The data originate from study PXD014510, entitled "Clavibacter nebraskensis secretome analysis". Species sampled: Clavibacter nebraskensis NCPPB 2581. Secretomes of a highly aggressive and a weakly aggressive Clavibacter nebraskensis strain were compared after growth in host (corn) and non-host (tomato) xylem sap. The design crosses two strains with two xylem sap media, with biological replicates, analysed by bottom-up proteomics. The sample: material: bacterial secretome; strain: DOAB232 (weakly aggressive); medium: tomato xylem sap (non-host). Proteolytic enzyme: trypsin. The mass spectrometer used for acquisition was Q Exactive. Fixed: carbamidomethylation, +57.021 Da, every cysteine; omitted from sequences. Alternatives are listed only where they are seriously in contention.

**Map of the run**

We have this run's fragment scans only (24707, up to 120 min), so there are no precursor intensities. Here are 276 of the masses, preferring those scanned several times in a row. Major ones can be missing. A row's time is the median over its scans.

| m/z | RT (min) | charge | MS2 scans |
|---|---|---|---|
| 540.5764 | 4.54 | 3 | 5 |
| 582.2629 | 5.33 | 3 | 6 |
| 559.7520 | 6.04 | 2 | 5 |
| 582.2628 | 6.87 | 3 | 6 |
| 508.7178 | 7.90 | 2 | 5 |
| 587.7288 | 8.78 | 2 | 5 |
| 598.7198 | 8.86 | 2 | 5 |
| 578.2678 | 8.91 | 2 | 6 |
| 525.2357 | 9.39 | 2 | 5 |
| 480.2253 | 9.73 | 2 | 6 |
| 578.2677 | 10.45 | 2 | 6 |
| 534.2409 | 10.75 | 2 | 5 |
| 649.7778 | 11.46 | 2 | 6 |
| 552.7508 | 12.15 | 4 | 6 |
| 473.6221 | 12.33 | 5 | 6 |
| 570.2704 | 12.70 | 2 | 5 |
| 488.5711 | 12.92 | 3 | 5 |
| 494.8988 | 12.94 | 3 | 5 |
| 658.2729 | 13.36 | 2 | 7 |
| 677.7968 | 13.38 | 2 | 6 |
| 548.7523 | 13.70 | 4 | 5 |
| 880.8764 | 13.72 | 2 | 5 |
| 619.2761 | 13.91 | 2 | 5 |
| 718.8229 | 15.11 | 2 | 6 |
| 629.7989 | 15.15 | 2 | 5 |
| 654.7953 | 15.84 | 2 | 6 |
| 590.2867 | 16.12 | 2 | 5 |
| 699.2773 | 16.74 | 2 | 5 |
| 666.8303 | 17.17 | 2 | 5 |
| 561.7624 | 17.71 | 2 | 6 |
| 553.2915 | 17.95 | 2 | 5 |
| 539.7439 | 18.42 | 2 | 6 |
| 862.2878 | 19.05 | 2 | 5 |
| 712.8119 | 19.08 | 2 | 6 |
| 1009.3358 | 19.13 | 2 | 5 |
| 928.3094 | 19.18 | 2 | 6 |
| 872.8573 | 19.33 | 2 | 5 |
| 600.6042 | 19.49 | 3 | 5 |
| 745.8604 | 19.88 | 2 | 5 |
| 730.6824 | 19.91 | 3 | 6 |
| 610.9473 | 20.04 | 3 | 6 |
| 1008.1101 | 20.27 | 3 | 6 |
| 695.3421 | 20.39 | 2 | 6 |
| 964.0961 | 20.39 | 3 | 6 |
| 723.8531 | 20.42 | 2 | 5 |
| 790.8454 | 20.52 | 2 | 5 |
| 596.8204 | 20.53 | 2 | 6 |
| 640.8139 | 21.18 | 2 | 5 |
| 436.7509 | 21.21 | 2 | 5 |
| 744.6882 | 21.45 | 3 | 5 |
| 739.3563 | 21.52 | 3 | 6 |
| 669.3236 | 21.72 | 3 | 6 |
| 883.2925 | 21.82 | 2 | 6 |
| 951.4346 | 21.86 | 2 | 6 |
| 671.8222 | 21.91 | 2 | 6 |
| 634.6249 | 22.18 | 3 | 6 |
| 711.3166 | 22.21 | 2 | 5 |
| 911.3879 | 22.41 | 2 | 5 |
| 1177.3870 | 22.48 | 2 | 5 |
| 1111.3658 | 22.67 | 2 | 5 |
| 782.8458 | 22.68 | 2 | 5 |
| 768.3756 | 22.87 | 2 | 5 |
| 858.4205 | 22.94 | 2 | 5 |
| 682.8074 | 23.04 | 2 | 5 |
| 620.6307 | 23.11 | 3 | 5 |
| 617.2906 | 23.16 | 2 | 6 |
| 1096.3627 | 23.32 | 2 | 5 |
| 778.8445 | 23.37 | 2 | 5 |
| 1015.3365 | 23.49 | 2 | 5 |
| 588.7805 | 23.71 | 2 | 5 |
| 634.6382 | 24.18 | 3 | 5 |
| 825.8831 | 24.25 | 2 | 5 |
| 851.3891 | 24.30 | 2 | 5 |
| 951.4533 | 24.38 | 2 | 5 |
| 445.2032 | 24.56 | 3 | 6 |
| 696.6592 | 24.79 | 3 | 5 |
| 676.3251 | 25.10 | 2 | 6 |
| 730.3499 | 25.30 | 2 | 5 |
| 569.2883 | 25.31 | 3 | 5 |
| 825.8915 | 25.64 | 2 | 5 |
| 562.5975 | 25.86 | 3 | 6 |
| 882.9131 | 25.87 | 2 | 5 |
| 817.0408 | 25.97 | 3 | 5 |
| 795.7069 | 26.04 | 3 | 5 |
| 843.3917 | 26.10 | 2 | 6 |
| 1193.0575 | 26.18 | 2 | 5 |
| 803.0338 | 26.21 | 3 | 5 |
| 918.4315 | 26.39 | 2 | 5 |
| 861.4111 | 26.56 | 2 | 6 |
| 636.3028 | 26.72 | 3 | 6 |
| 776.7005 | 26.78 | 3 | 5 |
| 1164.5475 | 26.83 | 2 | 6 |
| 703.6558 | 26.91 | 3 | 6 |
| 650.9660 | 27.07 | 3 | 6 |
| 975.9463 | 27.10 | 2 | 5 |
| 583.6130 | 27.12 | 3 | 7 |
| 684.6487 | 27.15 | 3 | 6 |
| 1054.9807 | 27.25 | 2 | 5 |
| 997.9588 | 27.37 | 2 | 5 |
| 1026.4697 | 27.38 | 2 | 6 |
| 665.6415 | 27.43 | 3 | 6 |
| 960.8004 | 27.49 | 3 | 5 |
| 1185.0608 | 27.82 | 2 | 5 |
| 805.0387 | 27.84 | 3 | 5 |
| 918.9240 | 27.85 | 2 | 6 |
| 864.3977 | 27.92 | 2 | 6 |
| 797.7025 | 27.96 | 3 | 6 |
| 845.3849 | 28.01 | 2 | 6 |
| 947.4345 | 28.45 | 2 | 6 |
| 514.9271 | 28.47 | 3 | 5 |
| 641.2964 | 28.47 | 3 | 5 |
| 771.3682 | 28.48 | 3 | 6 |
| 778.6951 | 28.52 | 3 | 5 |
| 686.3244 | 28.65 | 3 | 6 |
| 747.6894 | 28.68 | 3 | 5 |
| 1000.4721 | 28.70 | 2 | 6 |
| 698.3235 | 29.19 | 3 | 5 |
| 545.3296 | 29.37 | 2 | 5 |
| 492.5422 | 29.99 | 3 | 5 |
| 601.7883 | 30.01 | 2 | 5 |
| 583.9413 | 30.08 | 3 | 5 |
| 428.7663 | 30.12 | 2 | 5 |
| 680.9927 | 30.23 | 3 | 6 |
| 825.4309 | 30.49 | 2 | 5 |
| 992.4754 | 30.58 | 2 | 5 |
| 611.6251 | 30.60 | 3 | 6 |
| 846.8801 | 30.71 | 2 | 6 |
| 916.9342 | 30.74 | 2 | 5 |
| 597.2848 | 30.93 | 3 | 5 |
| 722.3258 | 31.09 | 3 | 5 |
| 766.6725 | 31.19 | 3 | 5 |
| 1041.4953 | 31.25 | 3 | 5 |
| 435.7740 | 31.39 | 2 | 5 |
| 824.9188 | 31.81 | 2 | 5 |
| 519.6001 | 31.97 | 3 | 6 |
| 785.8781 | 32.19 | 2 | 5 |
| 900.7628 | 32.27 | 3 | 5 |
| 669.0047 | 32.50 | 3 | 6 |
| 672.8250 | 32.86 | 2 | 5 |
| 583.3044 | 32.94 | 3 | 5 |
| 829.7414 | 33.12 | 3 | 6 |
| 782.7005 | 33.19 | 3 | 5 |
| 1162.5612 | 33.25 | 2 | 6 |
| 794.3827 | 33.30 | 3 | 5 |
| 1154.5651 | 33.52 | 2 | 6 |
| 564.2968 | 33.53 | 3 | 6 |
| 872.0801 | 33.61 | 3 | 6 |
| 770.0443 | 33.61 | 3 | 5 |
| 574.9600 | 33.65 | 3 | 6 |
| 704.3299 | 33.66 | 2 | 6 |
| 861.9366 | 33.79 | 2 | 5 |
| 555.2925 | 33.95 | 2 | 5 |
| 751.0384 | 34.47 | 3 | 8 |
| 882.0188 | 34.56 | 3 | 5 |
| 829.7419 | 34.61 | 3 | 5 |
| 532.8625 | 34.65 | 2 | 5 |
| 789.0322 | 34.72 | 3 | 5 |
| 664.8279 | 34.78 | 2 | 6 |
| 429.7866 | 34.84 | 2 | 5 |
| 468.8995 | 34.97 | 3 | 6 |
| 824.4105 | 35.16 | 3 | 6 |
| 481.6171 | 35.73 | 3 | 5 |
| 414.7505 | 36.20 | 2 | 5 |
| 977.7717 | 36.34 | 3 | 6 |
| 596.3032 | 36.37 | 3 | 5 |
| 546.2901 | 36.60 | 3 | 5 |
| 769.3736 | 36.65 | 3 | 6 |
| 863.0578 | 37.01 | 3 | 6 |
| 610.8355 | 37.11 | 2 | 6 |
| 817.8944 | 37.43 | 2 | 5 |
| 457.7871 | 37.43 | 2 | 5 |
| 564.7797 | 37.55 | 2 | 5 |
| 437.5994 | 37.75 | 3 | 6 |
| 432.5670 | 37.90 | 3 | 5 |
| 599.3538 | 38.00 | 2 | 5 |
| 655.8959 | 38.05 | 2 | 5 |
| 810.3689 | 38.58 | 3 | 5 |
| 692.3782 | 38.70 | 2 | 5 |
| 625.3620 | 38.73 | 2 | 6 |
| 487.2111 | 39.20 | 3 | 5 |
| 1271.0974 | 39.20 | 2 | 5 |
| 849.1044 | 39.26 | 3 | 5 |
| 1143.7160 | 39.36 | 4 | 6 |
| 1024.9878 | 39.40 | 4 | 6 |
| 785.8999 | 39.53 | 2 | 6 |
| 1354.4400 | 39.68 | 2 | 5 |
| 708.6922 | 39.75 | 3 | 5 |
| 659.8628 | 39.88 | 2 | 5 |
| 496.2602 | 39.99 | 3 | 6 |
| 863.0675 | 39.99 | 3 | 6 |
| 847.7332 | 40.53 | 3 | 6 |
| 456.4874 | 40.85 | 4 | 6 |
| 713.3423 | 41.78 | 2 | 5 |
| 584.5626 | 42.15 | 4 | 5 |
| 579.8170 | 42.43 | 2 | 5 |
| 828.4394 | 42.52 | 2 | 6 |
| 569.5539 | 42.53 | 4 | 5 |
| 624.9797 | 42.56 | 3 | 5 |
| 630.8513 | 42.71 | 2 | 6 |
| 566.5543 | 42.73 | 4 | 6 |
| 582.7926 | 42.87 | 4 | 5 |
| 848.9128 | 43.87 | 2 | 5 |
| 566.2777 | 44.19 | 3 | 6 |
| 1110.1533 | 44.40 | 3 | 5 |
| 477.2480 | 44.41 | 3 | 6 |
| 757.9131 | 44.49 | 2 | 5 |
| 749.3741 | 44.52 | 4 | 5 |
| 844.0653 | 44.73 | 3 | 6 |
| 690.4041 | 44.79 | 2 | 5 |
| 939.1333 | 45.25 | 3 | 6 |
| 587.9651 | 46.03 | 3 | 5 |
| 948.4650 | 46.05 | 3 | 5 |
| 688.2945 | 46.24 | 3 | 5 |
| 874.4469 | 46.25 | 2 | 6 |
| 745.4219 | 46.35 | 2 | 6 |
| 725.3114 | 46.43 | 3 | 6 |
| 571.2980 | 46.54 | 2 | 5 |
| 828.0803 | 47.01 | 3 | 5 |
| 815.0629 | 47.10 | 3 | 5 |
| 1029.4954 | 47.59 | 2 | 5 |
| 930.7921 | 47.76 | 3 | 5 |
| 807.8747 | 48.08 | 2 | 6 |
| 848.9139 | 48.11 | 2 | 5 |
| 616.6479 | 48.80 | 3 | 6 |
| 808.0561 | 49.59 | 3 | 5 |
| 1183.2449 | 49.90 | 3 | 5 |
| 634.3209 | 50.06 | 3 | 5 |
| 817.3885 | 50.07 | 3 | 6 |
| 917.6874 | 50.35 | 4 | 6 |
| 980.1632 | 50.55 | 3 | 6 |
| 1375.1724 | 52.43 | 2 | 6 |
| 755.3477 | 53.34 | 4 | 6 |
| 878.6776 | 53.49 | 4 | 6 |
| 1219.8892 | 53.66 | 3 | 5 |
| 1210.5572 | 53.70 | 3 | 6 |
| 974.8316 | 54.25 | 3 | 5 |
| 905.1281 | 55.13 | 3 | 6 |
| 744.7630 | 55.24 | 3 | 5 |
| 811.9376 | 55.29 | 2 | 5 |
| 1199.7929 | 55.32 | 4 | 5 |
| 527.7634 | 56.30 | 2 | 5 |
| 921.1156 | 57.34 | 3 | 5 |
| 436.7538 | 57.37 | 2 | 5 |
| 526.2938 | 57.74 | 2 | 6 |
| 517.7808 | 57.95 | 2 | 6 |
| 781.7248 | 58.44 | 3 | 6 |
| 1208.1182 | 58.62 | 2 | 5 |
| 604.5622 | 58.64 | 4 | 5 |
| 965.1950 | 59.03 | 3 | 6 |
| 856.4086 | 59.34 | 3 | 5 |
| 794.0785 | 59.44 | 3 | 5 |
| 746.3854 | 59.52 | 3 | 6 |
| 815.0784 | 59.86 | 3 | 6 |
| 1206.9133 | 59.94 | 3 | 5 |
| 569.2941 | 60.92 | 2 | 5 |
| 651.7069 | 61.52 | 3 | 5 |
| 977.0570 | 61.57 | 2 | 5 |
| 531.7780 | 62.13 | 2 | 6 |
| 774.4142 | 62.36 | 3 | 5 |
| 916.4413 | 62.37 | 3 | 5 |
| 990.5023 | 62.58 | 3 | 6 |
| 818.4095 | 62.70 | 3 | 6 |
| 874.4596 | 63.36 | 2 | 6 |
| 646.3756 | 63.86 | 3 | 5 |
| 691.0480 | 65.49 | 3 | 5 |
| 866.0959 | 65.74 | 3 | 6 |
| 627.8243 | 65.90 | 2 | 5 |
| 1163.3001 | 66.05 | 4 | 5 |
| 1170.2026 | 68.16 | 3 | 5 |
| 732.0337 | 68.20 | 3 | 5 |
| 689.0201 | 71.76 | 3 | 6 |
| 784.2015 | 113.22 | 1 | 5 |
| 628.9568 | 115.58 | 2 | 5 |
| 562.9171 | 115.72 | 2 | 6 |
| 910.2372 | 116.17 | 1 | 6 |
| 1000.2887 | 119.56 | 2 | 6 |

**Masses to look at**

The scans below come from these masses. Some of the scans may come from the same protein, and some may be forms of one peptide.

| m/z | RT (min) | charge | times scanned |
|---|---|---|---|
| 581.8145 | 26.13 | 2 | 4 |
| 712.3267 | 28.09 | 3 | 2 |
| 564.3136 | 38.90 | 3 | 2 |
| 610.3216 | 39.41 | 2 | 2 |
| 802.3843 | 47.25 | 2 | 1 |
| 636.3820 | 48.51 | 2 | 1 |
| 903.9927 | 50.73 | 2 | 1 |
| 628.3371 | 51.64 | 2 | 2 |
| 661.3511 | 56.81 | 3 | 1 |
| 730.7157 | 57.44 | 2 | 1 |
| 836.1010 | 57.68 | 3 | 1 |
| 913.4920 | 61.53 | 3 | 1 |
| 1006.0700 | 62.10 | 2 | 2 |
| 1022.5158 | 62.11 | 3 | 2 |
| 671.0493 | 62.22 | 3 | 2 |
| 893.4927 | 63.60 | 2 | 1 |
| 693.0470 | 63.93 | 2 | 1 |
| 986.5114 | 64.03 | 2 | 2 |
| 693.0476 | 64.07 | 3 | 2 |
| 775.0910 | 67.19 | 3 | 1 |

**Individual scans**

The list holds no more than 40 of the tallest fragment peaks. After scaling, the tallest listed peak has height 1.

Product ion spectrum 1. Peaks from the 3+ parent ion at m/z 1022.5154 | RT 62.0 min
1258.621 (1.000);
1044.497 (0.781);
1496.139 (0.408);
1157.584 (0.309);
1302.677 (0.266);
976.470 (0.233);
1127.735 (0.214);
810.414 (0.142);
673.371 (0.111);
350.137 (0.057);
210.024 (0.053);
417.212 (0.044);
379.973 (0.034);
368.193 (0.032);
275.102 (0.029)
Suggested sequence: EYGIPGLTGTYGIDASLVTIEDQGGPNTVK, 0.60
Labelled peaks:
1044.497	y10
1157.584	y11
1258.621	y12
350.137	b3
275.102	b2-H2O

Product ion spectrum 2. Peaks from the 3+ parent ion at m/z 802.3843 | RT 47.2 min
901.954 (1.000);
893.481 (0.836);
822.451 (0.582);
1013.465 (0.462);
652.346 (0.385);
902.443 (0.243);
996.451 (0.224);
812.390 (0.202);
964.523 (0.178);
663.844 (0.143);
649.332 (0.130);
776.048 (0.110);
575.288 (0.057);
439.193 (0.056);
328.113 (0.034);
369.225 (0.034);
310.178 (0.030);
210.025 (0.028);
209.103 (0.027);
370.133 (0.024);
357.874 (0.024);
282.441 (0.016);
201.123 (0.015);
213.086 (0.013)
Suggested sequence: AHTEPIYSNPDDTAAAVGWVYK, 0.90
Labelled peaks:
310.178	y2
652.346	y5
822.451	y7
893.481	y8
964.523	y9
209.103	b2
439.193	b4
649.332	b6
812.390	b7
1013.465	b9
996.451	b9-NH3
213.086	int. PD
328.113	int. PDD

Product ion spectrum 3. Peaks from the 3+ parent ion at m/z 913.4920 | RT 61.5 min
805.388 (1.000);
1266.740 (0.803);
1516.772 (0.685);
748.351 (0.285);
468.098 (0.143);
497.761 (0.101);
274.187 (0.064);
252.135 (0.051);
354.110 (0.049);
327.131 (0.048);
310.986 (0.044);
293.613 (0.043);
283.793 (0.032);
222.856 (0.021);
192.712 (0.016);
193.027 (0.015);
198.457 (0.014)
Suggested sequence: TKPVVVIAEELSPATVDALGPDFDVR, 0.60
Labelled peaks:
274.187	y2
748.351	y6
805.388	y7
1266.740	b12

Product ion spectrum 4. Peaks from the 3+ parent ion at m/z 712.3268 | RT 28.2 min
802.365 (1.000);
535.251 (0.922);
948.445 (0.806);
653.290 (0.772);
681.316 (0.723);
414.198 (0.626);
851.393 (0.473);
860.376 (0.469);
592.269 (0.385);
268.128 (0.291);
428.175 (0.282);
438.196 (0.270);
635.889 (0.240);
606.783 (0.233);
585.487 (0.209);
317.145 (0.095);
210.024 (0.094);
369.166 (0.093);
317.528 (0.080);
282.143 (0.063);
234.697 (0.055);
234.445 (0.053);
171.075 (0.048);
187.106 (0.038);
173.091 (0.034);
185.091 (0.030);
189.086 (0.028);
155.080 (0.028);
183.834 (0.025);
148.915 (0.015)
Suggested sequence: unknown

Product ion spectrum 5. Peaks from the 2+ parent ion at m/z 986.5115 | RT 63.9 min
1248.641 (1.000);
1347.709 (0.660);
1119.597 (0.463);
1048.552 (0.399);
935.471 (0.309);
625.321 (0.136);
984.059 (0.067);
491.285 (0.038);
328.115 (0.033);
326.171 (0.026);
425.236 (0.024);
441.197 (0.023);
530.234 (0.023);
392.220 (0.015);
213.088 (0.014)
Suggested sequence: ALDPDLVEAISELDVSASK, 0.90
Labelled peaks:
392.220	y4
491.285	y5
935.471	y9
1048.552	y10
1119.597	y11
1248.641	y12
1347.709	y13
625.321	b6
213.088	int. DP
326.171	int. LDP
328.115	int. DPD
441.197	int. LDPD

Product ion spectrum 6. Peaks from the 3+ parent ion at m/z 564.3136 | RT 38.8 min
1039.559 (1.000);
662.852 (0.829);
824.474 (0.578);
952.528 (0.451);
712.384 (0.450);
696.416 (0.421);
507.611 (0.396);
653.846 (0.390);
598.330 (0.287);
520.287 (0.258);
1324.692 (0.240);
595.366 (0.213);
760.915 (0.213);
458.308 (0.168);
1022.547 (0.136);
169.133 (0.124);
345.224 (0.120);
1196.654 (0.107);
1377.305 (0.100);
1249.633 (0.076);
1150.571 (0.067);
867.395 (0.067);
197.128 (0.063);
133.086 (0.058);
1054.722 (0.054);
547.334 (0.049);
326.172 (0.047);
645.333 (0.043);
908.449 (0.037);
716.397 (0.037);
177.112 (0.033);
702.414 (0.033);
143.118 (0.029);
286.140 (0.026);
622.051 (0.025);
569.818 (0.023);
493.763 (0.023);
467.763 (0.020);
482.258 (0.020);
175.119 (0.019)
Suggested sequence: GIPVEGVSQQTHIGLR, 0.99
Labelled peaks:
175.119	y1
345.224	y3
458.308	y4
595.366	y5
696.416	y6
824.474	y7
952.528	y8
1039.559	y9
520.287	y9++
569.818	y10++
598.330	y11++
1324.692	y12
662.852	y12++
712.384	y13++
760.915	y14++
507.611	y14+++
467.763	y8-H2O++
1022.547	y9-NH3
653.846	y12-H2O++
143.118	a2
169.133	int. PV-CO
197.128	int. PV
286.140	int. VEG
326.172	int. PVE
482.258	int. PVEGV

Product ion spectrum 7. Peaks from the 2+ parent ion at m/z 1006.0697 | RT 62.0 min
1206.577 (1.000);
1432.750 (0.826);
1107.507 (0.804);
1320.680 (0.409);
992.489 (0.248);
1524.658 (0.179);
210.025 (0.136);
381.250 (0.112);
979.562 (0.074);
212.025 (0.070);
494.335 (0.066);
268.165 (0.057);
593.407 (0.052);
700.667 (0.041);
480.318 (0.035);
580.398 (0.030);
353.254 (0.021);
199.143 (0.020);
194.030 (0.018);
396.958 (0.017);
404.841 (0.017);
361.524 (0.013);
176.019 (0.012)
Suggested sequence: VVLPAVLLVDGDTITTDAAK, 0.90
Labelled peaks:
992.489	y10
1107.507	y11
1206.577	y12
1432.750	y14
199.143	b2
480.318	b5
268.165	int. PAV
381.250	int. VLPA
494.335	int. PAVLL

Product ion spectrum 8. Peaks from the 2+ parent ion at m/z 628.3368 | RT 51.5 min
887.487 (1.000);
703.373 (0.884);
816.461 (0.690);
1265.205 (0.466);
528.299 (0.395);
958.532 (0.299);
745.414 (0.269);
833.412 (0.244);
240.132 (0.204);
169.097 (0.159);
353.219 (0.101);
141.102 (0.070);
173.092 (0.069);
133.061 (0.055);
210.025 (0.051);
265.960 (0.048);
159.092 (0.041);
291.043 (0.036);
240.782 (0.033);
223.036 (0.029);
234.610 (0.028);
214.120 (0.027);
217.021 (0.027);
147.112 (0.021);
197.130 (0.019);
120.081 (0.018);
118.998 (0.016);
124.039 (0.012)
Suggested sequence: AEPAAIAADWLK, 0.95
Labelled peaks:
147.112	y1
703.373	y6
816.461	y7
887.487	y8
958.532	y9
528.299	y10++
173.092	a2
141.102	int. PA-CO
169.097	int. PA
240.132	int. PAA
353.219	int. PAAI
159.092	W immonium

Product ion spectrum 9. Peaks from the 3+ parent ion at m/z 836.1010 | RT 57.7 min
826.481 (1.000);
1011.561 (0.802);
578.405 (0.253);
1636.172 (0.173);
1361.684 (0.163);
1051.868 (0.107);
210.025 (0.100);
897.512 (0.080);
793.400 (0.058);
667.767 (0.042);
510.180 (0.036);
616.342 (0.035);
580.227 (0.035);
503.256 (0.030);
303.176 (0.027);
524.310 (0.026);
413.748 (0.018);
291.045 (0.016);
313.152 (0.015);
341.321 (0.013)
Suggested sequence: GVFTNVVSENVSYVNAPLLAEQR, 0.90
Labelled peaks:
303.176	y2
503.256	y4
616.342	y5
826.481	y7
413.748	y7++
897.512	y8
1011.561	y9
524.310	int. PLLAE

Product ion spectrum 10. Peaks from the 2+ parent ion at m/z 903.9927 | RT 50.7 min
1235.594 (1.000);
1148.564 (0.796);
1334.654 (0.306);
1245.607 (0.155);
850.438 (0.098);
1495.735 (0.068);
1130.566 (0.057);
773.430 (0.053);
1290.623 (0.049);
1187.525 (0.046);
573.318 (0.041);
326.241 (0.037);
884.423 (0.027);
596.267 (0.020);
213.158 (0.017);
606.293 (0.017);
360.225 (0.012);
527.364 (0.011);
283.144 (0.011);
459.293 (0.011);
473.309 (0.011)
Suggested sequence: VLLFVSPSNPTGAVYSR, 0.90
Labelled peaks:
850.438	y8
1148.564	y11
1235.594	y12
1334.654	y13
213.158	b2
326.241	b3
473.309	b4
360.225	int. LFV

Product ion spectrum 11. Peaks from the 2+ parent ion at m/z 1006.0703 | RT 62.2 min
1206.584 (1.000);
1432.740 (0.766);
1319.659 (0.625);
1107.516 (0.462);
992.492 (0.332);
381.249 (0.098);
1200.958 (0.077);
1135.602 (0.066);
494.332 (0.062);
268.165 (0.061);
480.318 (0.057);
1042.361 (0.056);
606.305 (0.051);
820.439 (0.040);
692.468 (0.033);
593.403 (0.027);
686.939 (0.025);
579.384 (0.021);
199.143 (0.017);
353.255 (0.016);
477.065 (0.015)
The same precursor as scan 7 and at about the same time. Shared peaks include scan 7's b2, b5, y10, y11, y12 and y14.
Suggested sequence: VVLPAVLLVDGDTITTDAAK, 0.90
Labelled peaks:
606.305	y6
820.439	y8
992.492	y10
1107.516	y11
1206.584	y12
1319.659	y13
1432.740	y14
199.143	b2
480.318	b5
579.384	b6
692.468	b7
268.165	int. PAV
381.249	int. VLPA
494.332	int. PAVLL
593.403	int. PAVLLV

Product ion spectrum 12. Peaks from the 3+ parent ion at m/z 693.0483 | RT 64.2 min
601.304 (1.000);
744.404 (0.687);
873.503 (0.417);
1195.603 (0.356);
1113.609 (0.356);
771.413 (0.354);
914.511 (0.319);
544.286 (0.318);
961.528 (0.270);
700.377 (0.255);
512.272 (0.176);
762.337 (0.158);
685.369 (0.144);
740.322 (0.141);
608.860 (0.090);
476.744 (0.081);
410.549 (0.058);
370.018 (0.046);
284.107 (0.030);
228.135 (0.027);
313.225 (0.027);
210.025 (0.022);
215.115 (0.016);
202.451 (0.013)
Suggested sequence: AGVIEPEDIVAVLAVGPSGAGR, 0.60
Labelled peaks:
544.286	y6
601.304	y7
700.377	y8
771.413	y9
228.135	b3
215.115	y2-NH3

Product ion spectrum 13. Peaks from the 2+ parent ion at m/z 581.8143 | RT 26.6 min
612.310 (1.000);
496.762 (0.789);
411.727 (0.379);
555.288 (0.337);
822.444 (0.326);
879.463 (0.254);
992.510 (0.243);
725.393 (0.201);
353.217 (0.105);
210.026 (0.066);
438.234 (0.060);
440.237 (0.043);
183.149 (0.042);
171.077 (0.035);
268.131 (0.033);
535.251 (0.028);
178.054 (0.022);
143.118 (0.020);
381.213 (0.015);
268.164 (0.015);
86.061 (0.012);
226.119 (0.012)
Suggested sequence: no peptide assigned

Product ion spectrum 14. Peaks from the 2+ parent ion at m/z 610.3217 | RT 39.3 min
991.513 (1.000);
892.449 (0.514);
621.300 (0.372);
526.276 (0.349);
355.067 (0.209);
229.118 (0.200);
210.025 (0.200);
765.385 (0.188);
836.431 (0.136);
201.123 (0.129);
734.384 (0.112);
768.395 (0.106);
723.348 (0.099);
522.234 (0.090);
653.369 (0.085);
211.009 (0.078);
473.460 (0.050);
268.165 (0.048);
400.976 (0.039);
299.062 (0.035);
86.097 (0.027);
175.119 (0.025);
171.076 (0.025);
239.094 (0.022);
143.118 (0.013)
Suggested sequence: VEVGTIVTMDR, 0.99
Labelled peaks:
175.119	y1
522.234	y4
621.300	y5
734.384	y6
892.449	y8
991.513	y9
229.118	b2
201.123	a2
86.097	L/I immonium

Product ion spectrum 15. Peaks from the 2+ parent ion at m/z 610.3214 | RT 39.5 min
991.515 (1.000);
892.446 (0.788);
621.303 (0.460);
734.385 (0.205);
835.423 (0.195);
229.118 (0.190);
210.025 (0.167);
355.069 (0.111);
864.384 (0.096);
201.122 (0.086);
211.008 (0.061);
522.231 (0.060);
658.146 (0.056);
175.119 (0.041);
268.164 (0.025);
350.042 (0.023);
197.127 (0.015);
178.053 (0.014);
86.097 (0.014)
Same precursor as scan 14 and at about the same time. Shared peaks include scan 14's b2, y1, y4, y5, y6, y8 and y9.
Suggested sequence: VEVGTIVTMDR, 0.99
Labelled peaks:
175.119	y1
522.231	y4
621.303	y5
734.385	y6
835.423	y7
892.446	y8
991.515	y9
229.118	b2
201.122	a2
86.097	L/I immonium

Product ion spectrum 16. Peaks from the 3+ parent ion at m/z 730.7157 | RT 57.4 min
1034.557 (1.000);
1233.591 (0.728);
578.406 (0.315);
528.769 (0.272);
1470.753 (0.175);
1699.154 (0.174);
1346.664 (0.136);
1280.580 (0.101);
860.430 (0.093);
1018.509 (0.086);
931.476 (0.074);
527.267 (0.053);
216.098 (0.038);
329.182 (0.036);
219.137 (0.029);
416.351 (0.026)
Suggested sequence: TNLLASEILGSASAYAVGGTHR picked at isotope +2, 0.85; alternatively TN(deam)LLASEILGSASAYAVGGTHR picked at isotope +1, 0.05
The extra dalton could be deamidation or an isotope peak.
Labelled peaks for the first candidate:
527.267	y5
860.430	y8
931.476	y9
1018.509	y10
1233.591	y13
1346.664	y14
216.098	b2
329.182	b3

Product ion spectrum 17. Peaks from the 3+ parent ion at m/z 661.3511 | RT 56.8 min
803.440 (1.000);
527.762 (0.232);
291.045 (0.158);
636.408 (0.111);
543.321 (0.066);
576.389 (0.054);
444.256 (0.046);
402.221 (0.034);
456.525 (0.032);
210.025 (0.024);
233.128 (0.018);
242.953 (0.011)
Suggested sequence: LAGFGATLVAYDPYVTPAR, 0.60
Labelled peaks:
444.256	y4
543.321	y5
803.440	y7
402.221	y7++

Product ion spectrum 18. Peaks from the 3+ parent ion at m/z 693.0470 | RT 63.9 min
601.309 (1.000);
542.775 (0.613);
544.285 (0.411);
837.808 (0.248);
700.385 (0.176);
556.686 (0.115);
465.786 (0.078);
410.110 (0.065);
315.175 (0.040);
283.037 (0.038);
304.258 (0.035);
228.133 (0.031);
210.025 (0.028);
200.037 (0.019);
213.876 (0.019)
Suggested sequence: AGVIEPEDIVAVLAVGPSGAGR, 0.60
Labelled peaks:
544.285	y6
601.309	y7
700.385	y8
228.133	b3

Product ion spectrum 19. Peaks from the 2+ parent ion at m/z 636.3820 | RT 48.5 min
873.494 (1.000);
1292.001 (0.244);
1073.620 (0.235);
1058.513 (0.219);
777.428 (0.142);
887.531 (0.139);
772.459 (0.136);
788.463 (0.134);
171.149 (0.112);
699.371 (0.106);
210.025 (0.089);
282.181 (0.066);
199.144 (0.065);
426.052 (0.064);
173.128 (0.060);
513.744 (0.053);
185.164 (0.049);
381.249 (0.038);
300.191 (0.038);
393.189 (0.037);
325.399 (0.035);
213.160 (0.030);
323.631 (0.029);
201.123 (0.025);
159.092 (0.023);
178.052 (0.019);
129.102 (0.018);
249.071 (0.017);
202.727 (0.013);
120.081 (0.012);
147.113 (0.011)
Suggested sequence: VVTVTAIDNLVK, 0.90
Labelled peaks:
147.113	y1
772.459	y7
873.494	y8
1073.620	y10
199.144	b2
300.191	b3
129.102	y1-H2O
282.181	b3-H2O
381.249	b4-H2O
171.149	a2
173.128	int. VT-CO
185.164	int. LV-CO
201.123	int. VT
213.160	int. LV

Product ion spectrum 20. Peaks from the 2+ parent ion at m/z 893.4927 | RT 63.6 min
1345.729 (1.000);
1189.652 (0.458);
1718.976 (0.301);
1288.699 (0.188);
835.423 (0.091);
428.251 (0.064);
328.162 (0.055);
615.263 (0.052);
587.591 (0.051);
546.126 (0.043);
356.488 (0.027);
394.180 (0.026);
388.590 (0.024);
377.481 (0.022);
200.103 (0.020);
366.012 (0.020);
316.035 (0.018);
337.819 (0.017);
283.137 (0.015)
Suggested sequence: AQQLGVQLLSLDELMK, 0.90
Labelled peaks:
835.423	y7
1189.652	y10
1345.729	y12
200.103	b2
328.162	b3

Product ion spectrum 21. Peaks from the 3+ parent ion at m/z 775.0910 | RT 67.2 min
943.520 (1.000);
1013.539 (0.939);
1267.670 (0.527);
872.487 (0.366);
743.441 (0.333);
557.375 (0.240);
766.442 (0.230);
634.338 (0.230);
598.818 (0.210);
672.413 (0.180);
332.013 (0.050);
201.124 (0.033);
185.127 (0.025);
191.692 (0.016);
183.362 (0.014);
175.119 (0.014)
Suggested sequence: SVDGTDRPALLAALAEADAVLVR, 0.90
Labelled peaks:
175.119	y1
557.375	y5
672.413	y6
743.441	y7
872.487	y8
943.520	y9
598.818	b12++
1267.670	b13
634.338	b13++
185.127	int. AL

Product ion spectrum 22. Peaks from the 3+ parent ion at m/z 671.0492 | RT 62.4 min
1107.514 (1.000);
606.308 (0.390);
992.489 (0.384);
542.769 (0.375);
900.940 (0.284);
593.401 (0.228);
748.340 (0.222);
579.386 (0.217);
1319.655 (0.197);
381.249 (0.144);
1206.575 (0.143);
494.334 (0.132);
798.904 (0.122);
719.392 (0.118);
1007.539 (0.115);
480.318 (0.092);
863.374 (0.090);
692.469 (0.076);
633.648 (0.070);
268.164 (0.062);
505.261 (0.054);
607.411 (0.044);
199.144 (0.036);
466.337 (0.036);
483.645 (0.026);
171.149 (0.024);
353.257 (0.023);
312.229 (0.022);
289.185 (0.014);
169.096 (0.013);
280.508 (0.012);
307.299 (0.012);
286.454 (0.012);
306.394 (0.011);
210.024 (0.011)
Same neutral mass as scan 11, at another charge and at about the same time. Recurring here: that scan's b5, b6, b7, y6, y10, y11, y12 and y13.
Suggested sequence: VVLPAVLLVDGDTITTDAAK, 0.99
Labelled peaks:
289.185	y3
505.261	y5
606.308	y6
719.392	y7
992.489	y10
1107.514	y11
1206.575	y12
1319.655	y13
199.144	b2
312.229	b3
480.318	b5
579.386	b6
692.469	b7
171.149	a2
169.096	int. PA
268.164	int. PAV
381.249	int. VLPA
494.334	int. PAVLL
593.401	int. PAVLLV

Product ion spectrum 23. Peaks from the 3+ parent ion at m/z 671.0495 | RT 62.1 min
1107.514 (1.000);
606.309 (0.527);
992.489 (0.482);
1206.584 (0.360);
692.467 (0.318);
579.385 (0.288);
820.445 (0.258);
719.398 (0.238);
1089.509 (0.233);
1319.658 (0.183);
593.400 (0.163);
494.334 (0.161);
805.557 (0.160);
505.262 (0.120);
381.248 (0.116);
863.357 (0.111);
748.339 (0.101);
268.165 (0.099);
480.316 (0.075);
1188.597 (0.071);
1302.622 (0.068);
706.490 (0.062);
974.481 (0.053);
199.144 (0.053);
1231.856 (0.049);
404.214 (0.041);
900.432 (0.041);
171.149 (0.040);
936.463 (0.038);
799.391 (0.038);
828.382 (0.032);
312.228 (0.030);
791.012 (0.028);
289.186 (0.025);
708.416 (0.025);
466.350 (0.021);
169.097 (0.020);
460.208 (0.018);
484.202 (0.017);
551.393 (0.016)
The same neutral mass as scan 11, at another charge and at about the same time. The peaks in common include scan 11's b6, b7, y6, y8, y10, y11, y12 and y13.
Suggested sequence: VVLPAVLLVDGDTITTDAAK, 0.99
Labelled peaks:
289.186	y3
404.214	y4
505.262	y5
606.309	y6
719.398	y7
820.445	y8
992.489	y10
1107.514	y11
1206.584	y12
1319.658	y13
199.144	b2
312.228	b3
480.316	b5
579.385	b6
692.467	b7
805.557	b8
974.481	y10-H2O
1089.509	y11-H2O
171.149	a2
551.393	a6
169.097	int. PA
268.165	int. PAV
381.248	int. VLPA
494.334	int. PAVLL
593.400	int. PAVLLV

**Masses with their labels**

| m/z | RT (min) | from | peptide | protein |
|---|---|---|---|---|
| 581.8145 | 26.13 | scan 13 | unknown | - |
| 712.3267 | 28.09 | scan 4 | unknown | - |
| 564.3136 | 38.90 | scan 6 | GIPVEGVSQQTHIGLR | xysA |
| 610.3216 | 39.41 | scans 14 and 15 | VEVGTIVTMDR | rplU |
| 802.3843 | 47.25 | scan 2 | AHTEPIYSNPDDTAAAVGWVYK | xysA |
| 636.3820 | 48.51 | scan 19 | VVTVTAIDNLVK | argC |
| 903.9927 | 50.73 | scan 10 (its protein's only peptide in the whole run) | VLLFVSPSNPTGAVYSR | aspC (rests on one peptide) |
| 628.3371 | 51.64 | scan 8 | AEPAAIAADWLK | proX |
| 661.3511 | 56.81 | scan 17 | LAGFGATLVAYDPYVTPAR (uncertain) | serA, if the peptide is right |
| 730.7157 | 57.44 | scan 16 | TNLLASEILGSASAYAVGGTHR picked at isotope +2 | argC |
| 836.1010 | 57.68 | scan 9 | GVFTNVVSENVSYVNAPLLAEQR | serA |
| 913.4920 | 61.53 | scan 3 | TKPVVVIAEELSPATVDALGPDFDVR (uncertain) | serA, if the peptide is right |
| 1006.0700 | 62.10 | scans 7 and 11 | VVLPAVLLVDGDTITTDAAK | rplU |
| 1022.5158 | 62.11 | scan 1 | EYGIPGLTGTYGIDASLVTIEDQGGPNTVK (uncertain) | proX, if the peptide is right |
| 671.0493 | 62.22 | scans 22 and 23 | VVLPAVLLVDGDTITTDAAK | rplU |
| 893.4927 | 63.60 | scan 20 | AQQLGVQLLSLDELMK | serA |
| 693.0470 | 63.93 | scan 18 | AGVIEPEDIVAVLAVGPSGAGR (uncertain) | argC, if the peptide is right |
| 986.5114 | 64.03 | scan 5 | ALDPDLVEAISELDVSASK | xysA |
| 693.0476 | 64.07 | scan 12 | AGVIEPEDIVAVLAVGPSGAGR (uncertain) | argC, if the peptide is right |
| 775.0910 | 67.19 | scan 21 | SVDGTDRPALLAALAEADAVLVR | serA |

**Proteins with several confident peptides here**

- Scans 2, 5 and 6: 3 peptides of Beta-xylanase (xysA, A0AAI8ZIK6). These scans cover residues 267-282, 297-315 and 326-347 of its 418 residues.
- Scans 7, 11, 14, 15, 22 and 23: 2 peptides of Large ribosomal subunit protein bL21 (rplU, A0AAI8ZI95). These scans cover residues 15-25 and 34-53 of its 102 residues.
- Scans 9, 20 and 21: 3 peptides of D-3-phosphoglycerate dehydrogenase (serA, A0AAI8ZHH8). These scans cover residues 28-50, 179-194 and 371-393 of its 529 residues. Scans 3 and 17 may belong here too.
- Scans 16 and 19: 2 peptides of N-acetyl-gamma-glutamyl-phosphate reductase (argC, A0AAI8ZJ13). These scans cover residues 192-213 and 309-320 of its 349 residues. Scans 12 and 18 may belong here too.